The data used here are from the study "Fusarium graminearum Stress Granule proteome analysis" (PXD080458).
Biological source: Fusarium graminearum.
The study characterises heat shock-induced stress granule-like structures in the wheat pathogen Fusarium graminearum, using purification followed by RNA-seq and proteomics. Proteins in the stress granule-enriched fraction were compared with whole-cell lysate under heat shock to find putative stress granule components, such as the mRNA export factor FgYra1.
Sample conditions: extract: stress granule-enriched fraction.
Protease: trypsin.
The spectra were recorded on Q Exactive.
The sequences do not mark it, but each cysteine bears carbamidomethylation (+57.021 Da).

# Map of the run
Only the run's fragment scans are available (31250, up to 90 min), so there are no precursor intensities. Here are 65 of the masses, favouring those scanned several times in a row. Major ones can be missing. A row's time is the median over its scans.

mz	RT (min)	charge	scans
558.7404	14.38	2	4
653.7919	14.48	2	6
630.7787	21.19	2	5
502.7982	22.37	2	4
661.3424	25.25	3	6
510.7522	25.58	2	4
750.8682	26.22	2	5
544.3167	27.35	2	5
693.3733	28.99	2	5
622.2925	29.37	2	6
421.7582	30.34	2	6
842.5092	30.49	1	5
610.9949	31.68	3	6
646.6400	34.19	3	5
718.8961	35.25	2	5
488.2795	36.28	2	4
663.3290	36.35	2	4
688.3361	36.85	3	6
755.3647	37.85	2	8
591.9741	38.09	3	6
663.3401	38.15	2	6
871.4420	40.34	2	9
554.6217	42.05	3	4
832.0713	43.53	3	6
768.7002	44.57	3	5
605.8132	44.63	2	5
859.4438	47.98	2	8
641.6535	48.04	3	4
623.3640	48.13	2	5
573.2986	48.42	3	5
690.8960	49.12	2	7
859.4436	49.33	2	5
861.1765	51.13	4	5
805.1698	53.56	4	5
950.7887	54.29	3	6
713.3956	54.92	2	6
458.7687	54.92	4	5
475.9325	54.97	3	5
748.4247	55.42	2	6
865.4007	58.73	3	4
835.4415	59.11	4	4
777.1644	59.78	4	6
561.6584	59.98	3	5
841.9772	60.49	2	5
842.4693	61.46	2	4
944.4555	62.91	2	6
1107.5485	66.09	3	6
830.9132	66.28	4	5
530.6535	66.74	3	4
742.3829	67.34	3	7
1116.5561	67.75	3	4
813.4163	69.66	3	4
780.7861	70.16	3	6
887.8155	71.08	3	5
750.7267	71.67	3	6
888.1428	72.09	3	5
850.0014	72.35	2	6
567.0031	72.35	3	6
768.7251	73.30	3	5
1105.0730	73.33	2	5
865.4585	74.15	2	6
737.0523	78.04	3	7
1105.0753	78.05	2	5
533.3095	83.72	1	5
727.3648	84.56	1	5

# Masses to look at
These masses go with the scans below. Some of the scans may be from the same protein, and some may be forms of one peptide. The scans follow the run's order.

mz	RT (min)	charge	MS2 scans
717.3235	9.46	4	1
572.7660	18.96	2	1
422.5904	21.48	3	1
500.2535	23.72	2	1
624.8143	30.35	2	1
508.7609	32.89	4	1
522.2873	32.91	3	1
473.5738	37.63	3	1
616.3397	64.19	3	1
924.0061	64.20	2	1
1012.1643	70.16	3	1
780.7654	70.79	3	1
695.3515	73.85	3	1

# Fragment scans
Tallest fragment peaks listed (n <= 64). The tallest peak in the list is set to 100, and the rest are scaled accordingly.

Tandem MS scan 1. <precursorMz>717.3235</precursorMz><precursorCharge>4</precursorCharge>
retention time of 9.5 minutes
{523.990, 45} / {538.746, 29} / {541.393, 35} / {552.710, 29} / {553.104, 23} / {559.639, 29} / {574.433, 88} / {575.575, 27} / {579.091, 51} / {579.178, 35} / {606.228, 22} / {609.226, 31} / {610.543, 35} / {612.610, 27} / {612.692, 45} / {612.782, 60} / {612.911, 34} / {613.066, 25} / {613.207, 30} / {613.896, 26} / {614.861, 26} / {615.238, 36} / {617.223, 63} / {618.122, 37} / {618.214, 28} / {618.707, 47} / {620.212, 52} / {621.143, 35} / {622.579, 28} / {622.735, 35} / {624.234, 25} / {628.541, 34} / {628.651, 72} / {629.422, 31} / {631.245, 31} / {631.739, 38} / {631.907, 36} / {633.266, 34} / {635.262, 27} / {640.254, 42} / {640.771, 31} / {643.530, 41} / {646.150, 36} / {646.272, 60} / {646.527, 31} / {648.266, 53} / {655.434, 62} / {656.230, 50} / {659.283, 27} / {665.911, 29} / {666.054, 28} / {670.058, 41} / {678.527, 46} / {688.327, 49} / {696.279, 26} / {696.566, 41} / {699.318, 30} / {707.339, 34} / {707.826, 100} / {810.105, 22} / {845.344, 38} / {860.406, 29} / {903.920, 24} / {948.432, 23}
Hits: no reliable match

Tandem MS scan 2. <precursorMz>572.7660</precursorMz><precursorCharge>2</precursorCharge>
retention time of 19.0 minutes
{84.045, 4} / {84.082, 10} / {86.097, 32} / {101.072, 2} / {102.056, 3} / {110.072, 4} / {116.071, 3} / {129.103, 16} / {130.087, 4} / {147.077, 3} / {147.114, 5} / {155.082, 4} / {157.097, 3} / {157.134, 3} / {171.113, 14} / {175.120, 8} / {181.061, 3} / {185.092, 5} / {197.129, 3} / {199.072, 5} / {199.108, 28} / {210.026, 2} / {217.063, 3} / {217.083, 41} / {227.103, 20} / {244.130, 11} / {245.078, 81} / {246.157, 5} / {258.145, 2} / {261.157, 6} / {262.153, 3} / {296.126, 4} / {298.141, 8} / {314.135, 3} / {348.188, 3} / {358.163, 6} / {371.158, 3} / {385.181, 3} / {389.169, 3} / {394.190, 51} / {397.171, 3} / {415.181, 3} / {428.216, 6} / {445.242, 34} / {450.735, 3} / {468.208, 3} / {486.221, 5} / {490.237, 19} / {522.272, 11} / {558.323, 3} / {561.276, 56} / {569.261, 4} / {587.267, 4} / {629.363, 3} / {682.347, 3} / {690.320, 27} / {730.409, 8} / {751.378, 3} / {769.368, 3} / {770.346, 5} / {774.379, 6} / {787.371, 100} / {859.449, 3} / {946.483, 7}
Hits:
- DELPEAGGNSR | firm
Ion assignments:
* 84.045 = immonium E-H2O
* 86.097 = immonium L/I
* 102.056 = immonium E
* 175.120 = y1
* 199.108 = internal PE-CO
* 217.083 = a2
* 227.103 = internal PE
* 245.078 = b2
* 262.153 = y2
* 298.141 = internal PEA
* 358.163 = b3
* 385.181 = y8-H2O++
* 394.190 = y8++
* 450.735 = y9++
* 490.237 = y5
* 561.276 = y6
* 690.320 = y7
* 769.368 = y8-H2O
* 770.346 = y8-NH3
* 787.371 = y8

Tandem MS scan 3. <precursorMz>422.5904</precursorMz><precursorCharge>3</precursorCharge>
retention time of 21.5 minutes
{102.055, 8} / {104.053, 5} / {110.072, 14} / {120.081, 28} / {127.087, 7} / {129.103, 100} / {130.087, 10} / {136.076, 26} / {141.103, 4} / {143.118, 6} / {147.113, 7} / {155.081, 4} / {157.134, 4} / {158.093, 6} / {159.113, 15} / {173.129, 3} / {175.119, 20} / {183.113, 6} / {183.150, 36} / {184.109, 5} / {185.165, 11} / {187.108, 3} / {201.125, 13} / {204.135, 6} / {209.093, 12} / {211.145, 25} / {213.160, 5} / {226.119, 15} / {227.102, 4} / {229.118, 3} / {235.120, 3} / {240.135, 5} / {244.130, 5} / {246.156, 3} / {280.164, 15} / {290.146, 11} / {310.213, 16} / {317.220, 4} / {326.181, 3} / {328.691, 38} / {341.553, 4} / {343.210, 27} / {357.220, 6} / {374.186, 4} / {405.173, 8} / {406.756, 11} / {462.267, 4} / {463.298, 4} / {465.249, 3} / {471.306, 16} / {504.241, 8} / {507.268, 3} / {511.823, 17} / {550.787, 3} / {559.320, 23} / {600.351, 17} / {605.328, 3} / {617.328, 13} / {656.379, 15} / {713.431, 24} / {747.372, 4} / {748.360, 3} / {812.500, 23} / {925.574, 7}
Hits:
- DKPIVLEKPAR | firm
Ion assignments:
* 102.055 = immonium E
* 158.093 = y1-NH3
* 175.119 = y1
* 226.119 = b2-H2O
* 227.102 = b2-NH3
* 244.130 = b2
* 246.156 = y2
* 310.213 = internal PIV
* 326.181 = y3-NH3
* 341.553 = y9+++
* 343.210 = y3
* 357.220 = y6++
* 406.756 = y7++
* 463.298 = y8++
* 471.306 = y4
* 511.823 = y9++
* 600.351 = y5
* 713.431 = y6
* 812.500 = y7

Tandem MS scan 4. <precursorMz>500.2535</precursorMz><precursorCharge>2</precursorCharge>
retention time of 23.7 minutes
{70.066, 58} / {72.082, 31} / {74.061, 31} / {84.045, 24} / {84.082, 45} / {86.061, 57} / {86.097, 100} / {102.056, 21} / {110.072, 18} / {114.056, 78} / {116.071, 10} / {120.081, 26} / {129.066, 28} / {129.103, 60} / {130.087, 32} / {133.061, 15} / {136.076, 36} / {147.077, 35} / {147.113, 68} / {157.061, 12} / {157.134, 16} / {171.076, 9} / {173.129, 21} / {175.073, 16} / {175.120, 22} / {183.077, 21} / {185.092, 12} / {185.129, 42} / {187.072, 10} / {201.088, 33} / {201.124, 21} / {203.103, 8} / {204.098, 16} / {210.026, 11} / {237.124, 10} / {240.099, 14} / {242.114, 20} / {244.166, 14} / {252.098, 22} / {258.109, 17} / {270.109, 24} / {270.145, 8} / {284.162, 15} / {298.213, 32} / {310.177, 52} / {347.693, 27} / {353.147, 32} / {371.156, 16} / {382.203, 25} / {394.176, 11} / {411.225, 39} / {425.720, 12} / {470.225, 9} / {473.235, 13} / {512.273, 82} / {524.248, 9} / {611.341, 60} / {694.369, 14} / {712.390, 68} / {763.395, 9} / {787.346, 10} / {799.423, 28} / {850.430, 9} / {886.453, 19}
Hits:
- [+42.0106]-ASSTVTTYK | firm
Ion assignments:
* 72.082 = immonium V
* 74.061 = immonium T
* 84.082 = immonium K-NH3
* 86.061 = a1
* 114.056 = b1
* 129.103 = y1-H2O
* 130.087 = y1-NH3
* 136.076 = immonium Y
* 147.077 = internal SS-CO
* 147.113 = y1
* 157.061 = internal SS-H2O
* 173.129 = internal TV-CO
* 175.073 = internal SS
* 183.077 = b2-H2O
* 185.092 = internal TT-H2O
* 201.088 = b2
* 201.124 = internal TV
* 203.103 = internal TT
* 270.109 = b3-H2O
* 310.177 = y2
* 347.693 = y6-H2O++
* 371.156 = b4-H2O
* 411.225 = y3
* 470.225 = b5-H2O
* 512.273 = y4
* 611.341 = y5
* 712.390 = y6
* 799.423 = y7
* 886.453 = y8

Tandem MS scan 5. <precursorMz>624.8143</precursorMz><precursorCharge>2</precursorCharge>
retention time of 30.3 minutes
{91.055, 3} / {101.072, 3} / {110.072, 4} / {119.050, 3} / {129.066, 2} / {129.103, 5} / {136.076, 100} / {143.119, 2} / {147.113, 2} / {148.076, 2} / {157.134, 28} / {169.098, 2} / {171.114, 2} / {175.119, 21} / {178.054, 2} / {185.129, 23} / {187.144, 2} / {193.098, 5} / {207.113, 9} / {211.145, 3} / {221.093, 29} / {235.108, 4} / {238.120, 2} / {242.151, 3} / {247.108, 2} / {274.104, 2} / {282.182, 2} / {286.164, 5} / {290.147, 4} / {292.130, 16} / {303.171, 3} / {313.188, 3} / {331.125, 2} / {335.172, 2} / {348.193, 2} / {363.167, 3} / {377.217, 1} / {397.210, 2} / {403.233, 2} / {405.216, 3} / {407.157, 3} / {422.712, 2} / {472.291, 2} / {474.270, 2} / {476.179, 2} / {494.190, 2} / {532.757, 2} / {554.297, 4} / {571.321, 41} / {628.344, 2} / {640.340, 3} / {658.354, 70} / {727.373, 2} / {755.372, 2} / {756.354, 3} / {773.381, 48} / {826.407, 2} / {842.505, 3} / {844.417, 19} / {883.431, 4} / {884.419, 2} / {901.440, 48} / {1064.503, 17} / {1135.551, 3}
Hits:
- FSLGKFSCFR | tentative
Ion assignments:
* 175.119 = y1
* 207.113 = a2
* 235.108 = b2
* 348.193 = b3
* 377.217 = a4
* 405.216 = b4
* 422.712 = y6++
* 826.407 = y6-H2O
* 844.417 = y6
* 883.431 = y7-H2O
* 884.419 = y7-NH3
* 901.440 = y7

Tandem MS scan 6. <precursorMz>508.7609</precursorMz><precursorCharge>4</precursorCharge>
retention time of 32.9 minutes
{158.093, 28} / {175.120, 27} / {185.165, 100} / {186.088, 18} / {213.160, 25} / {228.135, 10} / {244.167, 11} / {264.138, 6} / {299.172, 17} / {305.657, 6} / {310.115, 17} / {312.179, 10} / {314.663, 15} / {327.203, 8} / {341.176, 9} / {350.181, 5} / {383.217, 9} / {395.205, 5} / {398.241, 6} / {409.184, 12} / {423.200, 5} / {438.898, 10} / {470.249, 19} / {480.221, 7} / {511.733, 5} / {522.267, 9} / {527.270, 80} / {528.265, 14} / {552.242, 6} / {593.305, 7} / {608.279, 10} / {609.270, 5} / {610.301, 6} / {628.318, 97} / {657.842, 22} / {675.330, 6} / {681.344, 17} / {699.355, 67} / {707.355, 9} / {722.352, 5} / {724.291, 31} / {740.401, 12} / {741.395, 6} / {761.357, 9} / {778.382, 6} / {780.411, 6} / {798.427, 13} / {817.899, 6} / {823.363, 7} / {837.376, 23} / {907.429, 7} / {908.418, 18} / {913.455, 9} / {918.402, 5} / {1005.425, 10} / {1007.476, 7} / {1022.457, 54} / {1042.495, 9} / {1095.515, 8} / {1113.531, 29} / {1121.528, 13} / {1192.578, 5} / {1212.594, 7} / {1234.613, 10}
Hits:
- VINAIGDHVAEDVATGSAHR | firm
Ion assignments:
* 158.093 = y1-NH3
* 175.120 = y1
* 185.165 = a2
* 186.088 = internal NA
* 213.160 = b2
* 228.135 = internal IN
* 264.138 = y5++
* 299.172 = internal INA
* 305.657 = y6-H2O++
* 310.115 = internal GDH
* 312.179 = y2
* 314.663 = y6++
* 327.203 = b3
* 341.176 = y7-H2O++
* 350.181 = y7++
* 383.217 = y3
* 398.241 = b4
* 409.184 = internal GDHV
* 423.200 = internal IGDH
* 470.249 = y4
* 527.270 = y5
* 610.301 = y6-H2O
* 628.318 = y6
* 675.330 = y13++
* 681.344 = y7-H2O
* 699.355 = y7
* 761.357 = y15++
* 780.411 = y8-H2O
* 798.427 = y8
* 817.899 = y16++
* 913.455 = y9
* 1042.495 = y10
* 1095.515 = y11-H2O
* 1113.531 = y11
* 1212.594 = y12
* 1234.613 = b12

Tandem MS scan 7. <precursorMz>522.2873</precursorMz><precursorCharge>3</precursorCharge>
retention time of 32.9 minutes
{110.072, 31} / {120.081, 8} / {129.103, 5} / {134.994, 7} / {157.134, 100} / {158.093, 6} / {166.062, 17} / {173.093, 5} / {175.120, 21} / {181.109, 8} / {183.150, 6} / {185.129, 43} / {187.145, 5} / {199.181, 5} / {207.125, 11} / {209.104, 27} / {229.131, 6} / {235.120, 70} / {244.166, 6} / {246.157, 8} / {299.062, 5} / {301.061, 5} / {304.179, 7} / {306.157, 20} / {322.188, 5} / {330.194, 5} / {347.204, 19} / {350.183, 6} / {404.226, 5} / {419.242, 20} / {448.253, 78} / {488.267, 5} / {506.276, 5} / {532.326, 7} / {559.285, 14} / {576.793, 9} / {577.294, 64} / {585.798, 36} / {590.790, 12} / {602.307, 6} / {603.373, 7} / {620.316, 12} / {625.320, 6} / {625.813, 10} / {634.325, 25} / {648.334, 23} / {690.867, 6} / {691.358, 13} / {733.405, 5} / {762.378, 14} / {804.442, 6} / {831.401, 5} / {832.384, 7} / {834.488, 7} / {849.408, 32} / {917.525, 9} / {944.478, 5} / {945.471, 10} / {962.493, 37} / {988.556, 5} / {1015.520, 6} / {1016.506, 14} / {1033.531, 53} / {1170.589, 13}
Hits:
- AIIPHALSNAETTAR | firm
Ion assignments:
* 110.072 = immonium H
* 157.134 = a2
* 158.093 = y1-NH3
* 173.093 = internal TA
* 175.120 = y1
* 181.109 = internal HA-CO
* 185.129 = b2
* 207.125 = internal PH-CO
* 209.104 = internal HA
* 229.131 = y2-NH3
* 235.120 = internal PH
* 246.157 = y2
* 306.157 = internal PHA
* 322.188 = internal HAL
* 347.204 = y3
* 419.242 = internal IPHA
* 448.253 = y4
* 506.276 = internal PHALS
* 532.326 = b5
* 559.285 = y5-H2O
* 576.793 = y11-H2O++
* 577.294 = y5
* 585.798 = y11++
* 620.316 = internal PHALSN
* 625.320 = y12-H2O++
* 625.813 = y12-NH3++
* 634.325 = y12++
* 648.334 = y6
* 690.867 = y13++
* 762.378 = y7
* 831.401 = y8-H2O
* 832.384 = y8-NH3
* 849.408 = y8
* 917.525 = b9
* 944.478 = y9-H2O
* 945.471 = y9-NH3
* 962.493 = y9
* 988.556 = b10
* 1015.520 = y10-H2O
* 1016.506 = y10-NH3
* 1033.531 = y10
* 1170.589 = y11

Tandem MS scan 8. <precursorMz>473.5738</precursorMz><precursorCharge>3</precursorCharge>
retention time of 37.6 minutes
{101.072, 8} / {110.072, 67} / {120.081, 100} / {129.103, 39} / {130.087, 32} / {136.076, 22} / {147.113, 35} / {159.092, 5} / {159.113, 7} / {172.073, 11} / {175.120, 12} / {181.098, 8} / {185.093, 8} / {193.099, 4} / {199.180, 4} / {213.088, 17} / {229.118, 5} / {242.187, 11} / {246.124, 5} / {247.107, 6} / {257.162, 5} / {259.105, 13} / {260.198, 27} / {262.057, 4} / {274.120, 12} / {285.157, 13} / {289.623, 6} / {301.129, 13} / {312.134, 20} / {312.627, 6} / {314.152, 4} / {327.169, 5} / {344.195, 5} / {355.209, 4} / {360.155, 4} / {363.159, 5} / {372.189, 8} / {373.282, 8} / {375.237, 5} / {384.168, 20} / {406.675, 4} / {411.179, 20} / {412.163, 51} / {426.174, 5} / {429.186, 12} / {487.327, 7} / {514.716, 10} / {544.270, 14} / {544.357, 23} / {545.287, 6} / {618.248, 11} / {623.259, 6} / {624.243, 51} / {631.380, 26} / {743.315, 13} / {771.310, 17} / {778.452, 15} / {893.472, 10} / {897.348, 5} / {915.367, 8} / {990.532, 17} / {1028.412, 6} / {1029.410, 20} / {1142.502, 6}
Hits:
- QYHPDFSGNILK | firm
Ion assignments:
* 101.072 = a1
* 110.072 = immonium H
* 120.081 = immonium F
* 129.103 = y1-H2O
* 130.087 = y1-NH3
* 136.076 = immonium Y
* 147.113 = y1
* 172.073 = internal GN
* 185.093 = internal PD-CO
* 213.088 = internal PD
* 242.187 = y2-H2O
* 259.105 = internal SGN
* 260.198 = y2
* 274.120 = b2-H2O
* 285.157 = internal GNI
* 301.129 = internal YH
* 312.134 = b5-H2O++
* 312.627 = b5-NH3++
* 360.155 = internal PDF
* 372.189 = internal SGNI
* 373.282 = y3
* 411.179 = b3-H2O
* 412.163 = b3-NH3
* 429.186 = b3
* 487.327 = y4
* 514.716 = b9-H2O++
* 623.259 = b5-H2O
* 624.243 = b5-NH3
* 631.380 = y6
* 771.310 = b6-NH3
* 778.452 = y7
* 893.472 = y8
* 915.367 = b8-NH3
* 990.532 = y9
* 1028.412 = b9-H2O
* 1029.410 = b9-NH3
* 1142.502 = b10-NH3

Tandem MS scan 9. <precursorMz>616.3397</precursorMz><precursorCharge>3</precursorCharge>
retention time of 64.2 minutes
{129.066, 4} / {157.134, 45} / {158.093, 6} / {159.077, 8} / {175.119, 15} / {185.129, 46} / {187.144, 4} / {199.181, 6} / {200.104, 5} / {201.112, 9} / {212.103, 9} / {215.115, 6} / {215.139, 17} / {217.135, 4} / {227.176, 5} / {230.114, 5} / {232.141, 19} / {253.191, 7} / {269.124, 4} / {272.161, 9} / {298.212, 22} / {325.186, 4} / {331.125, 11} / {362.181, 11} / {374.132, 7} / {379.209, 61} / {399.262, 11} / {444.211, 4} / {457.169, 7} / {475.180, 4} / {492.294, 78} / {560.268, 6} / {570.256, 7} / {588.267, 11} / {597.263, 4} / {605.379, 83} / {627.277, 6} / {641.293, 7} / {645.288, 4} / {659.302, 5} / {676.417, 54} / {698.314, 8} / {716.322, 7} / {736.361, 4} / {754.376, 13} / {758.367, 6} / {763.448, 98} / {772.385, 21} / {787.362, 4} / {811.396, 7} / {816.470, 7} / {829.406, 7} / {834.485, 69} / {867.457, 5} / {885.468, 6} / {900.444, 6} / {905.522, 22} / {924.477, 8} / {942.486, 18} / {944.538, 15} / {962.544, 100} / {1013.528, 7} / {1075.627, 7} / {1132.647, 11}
Hits:
- ALITGGDSGIGAASALLFGR | firm
Ion assignments:
* 129.066 = internal GA
* 157.134 = a2
* 158.093 = y1-NH3
* 159.077 = internal TG
* 175.119 = y1
* 185.129 = b2
* 187.144 = internal IT-CO
* 199.181 = internal LI-CO
* 200.104 = internal GAA
* 212.103 = internal AAS-H2O
* 215.115 = y2-NH3
* 215.139 = internal IT
* 227.176 = internal LI
* 230.114 = internal AAS
* 232.141 = y2
* 272.161 = internal ITG
* 298.212 = b3
* 331.125 = internal TGGD
* 362.181 = y3-NH3
* 379.209 = y3
* 399.262 = b4
* 492.294 = y4
* 605.379 = y5
* 676.417 = y6
* 754.376 = b9-H2O
* 763.448 = y7
* 772.385 = b9
* 816.470 = y8-H2O
* 834.485 = y8
* 867.457 = b10-H2O
* 885.468 = b10
* 905.522 = y9
* 924.477 = b11-H2O
* 942.486 = b11
* 944.538 = y10-H2O
* 962.544 = y10
* 1013.528 = b12
* 1075.627 = y11
* 1132.647 = y12

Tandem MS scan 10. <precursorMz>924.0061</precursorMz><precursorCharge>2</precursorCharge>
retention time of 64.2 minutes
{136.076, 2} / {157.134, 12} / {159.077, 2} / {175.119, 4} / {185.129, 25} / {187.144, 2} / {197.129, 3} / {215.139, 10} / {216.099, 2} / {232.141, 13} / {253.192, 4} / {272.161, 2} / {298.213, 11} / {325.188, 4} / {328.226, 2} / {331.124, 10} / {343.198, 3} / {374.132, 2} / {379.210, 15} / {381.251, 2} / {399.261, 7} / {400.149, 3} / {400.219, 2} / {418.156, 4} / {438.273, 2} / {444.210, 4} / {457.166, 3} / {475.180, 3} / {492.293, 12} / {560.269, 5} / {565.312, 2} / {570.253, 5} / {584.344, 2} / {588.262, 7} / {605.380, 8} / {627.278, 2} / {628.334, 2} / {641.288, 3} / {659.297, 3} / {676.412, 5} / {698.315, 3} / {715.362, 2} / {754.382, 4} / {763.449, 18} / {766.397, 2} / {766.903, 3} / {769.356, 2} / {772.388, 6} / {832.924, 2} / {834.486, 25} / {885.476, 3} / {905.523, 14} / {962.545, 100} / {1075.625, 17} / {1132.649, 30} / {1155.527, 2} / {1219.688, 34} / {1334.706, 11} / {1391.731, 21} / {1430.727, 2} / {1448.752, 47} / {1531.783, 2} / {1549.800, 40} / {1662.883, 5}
Same neutral mass as scan 9, in a different charge state and at about the same time. Shared peaks include that scan's y5, y6, y7, y8, y9, y10, y11 and y12.
Hits:
- ALITGGDSGIGAASALLFGR | firm
Ion assignments:
* 157.134 = a2
* 159.077 = internal TG
* 175.119 = y1
* 185.129 = b2
* 187.144 = internal IT-CO
* 197.129 = internal IT-H2O
* 215.139 = internal IT
* 216.099 = internal TGG
* 232.141 = y2
* 272.161 = internal ITG
* 298.213 = b3
* 328.226 = internal LIT
* 331.124 = internal TGGD
* 343.198 = internal ASAL
* 379.210 = y3
* 381.251 = b4-H2O
* 399.261 = b4
* 438.273 = b5-H2O
* 492.293 = y4
* 605.380 = y5
* 628.334 = b7
* 676.412 = y6
* 715.362 = b8
* 754.382 = b9-H2O
* 763.449 = y7
* 766.397 = y17-H2O++
* 766.903 = y17-H2O++ isotope
* 772.388 = b9
* 834.486 = y8
* 885.476 = b10
* 905.523 = y9
* 962.545 = y10
* 1075.625 = y11
* 1132.649 = y12
* 1219.688 = y13
* 1334.706 = y14
* 1391.731 = y15
* 1448.752 = y16
* 1531.783 = y17-H2O
* 1549.800 = y17
* 1662.883 = y18

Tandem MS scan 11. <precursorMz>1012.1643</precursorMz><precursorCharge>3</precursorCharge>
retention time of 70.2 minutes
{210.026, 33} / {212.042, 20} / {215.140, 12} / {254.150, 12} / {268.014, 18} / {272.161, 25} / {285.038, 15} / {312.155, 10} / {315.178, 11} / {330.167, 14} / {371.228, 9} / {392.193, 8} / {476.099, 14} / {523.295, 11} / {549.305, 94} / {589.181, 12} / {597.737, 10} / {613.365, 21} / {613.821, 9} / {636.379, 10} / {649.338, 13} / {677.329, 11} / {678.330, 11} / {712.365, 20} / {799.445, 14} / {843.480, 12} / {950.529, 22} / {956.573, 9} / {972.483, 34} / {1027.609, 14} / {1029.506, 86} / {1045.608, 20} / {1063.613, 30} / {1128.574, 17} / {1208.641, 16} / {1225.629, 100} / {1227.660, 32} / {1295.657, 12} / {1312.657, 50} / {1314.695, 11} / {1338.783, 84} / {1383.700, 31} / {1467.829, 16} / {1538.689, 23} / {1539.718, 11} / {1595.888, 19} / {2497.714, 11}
Hits: not identified

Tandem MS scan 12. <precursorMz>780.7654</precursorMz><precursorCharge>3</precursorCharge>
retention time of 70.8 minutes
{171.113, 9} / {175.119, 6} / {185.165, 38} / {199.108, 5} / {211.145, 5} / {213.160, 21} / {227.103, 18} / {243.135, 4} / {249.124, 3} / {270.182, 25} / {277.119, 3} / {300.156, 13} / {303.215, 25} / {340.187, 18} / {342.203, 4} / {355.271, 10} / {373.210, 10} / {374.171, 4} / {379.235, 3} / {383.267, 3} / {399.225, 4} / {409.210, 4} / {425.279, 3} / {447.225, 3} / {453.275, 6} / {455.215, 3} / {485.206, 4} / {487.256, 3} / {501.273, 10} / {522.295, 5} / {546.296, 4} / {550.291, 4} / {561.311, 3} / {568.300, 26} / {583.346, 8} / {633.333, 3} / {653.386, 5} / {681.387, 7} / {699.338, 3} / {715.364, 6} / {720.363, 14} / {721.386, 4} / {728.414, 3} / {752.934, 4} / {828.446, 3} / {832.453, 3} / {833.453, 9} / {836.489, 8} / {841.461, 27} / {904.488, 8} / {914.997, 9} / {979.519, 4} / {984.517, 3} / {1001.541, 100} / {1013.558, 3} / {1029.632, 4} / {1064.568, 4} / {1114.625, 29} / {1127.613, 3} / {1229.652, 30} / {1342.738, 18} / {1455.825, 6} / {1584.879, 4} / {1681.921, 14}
Hits:
- LVGIEFPELLDLPALSQSDKR | firm
Ion assignments:
* 171.113 = internal GI
* 175.119 = y1
* 185.165 = a2
* 199.108 = internal PE-CO
* 211.145 = internal LP
* 213.160 = b2
* 227.103 = internal PE
* 243.135 = internal IE
* 249.124 = internal EF-CO
* 270.182 = b3
* 277.119 = internal EF
* 300.156 = internal GIE
* 303.215 = y2
* 340.187 = internal PEL
* 342.203 = internal LLD
* 355.271 = a4
* 374.171 = internal EFP
* 383.267 = b4
* 399.225 = internal VGIE
* 447.225 = internal GIEF
* 453.275 = internal PELL
* 487.256 = internal IEFP
* 501.273 = y9++
* 568.300 = internal PELLD
* 633.333 = y5
* 681.387 = internal PELLDL
* 720.363 = y6
* 728.414 = y13++
* 832.453 = y15-H2O++
* 833.453 = y7
* 841.461 = y15++
* 904.488 = y8
* 914.997 = y16++
* 979.519 = y17++
* 984.517 = y9-NH3
* 1001.541 = y9
* 1064.568 = y19++
* 1114.625 = y10
* 1229.652 = y11
* 1342.738 = y12
* 1455.825 = y13
* 1681.921 = y15
Likely interfering peptide: VLGQDPLIPPALLTSEIPLPEK (3+), giving y3 373.210, y5 583.346, b8 836.489, y9 1013.558

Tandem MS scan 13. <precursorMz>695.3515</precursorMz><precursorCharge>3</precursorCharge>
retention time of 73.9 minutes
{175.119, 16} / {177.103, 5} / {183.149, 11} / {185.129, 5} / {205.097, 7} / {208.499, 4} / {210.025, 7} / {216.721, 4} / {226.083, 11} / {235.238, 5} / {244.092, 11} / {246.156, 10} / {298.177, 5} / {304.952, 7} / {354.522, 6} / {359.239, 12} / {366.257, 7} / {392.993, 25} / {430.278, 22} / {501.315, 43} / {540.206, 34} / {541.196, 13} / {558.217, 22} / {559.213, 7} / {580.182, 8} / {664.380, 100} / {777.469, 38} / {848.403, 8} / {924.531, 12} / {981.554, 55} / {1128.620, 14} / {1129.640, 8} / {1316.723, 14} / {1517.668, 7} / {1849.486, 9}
Hits:
- ENENAPISTFGFLYAALAR | firm
Ion assignments:
* 175.119 = y1
* 177.103 = internal FG-CO
* 185.129 = internal AL
* 205.097 = internal FG
* 226.083 = b2-H2O
* 244.092 = b2
* 246.156 = y2
* 298.177 = internal PIS
* 359.239 = y3
* 430.278 = y4
* 501.315 = y5
* 540.206 = b5-H2O
* 541.196 = b5-NH3
* 558.217 = b5
* 664.380 = y6
* 777.469 = y7
* 924.531 = y8
* 981.554 = y9
* 1128.620 = y10

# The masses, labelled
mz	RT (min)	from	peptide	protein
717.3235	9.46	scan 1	unassigned	-
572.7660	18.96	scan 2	DELPEAGGNSR	Uncharacterized protein (A0A4E9DRW7)
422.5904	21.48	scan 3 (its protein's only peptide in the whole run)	DKPIVLEKPAR	Uncharacterized protein (A0A4E9EHL7) (rests on one peptide)
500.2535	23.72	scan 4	[+42.0106]-ASSTVTTYK	AB hydrolase-1 domain-containing protein (A0A9N8RDF2)
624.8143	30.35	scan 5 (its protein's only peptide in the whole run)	FSLGKFSCFR (uncertain)	Uncharacterized protein (A0A4E9E5J9), if the peptide is right (rests on one peptide)
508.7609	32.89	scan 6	VINAIGDHVAEDVATGSAHR	AB hydrolase-1 domain-containing protein (A0A9N8RDF2)
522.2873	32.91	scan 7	AIIPHALSNAETTAR	AB hydrolase-1 domain-containing protein (A0A9N8RDF2)
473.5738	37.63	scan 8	QYHPDFSGNILK	AB hydrolase-1 domain-containing protein (A0A9N8RDF2)
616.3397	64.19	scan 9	ALITGGDSGIGAASALLFGR	Uncharacterized protein (A0A4E9DRW7)
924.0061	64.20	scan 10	ALITGGDSGIGAASALLFGR	Uncharacterized protein (A0A4E9DRW7)
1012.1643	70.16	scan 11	unassigned	-
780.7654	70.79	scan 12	LVGIEFPELLDLPALSQSDKR	AB hydrolase-1 domain-containing protein (A0A9N8RDF2)
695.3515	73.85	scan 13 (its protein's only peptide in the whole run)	ENENAPISTFGFLYAALAR	Mannitol 2-dehydrogenase (A0A2H3GSX8) (rests on one peptide)

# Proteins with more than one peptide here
- Scans 2, 9 and 10: 2 peptides of Uncharacterized protein (FUG_LOCUS145466, A0A4E9DRW7, Gibberella zeae). These scans cover residues 34-44 and 57-76 of its 890 residues.
- Scans 4, 6, 7, 8 and 12: 5 peptides of AB hydrolase-1 domain-containing protein (MDCFG202_LOCUS259772, A0A9N8RDF2, Gibberella zeae). These scans cover residues 2-10, 143-163, 239-273 and 276-287 of its 584 residues.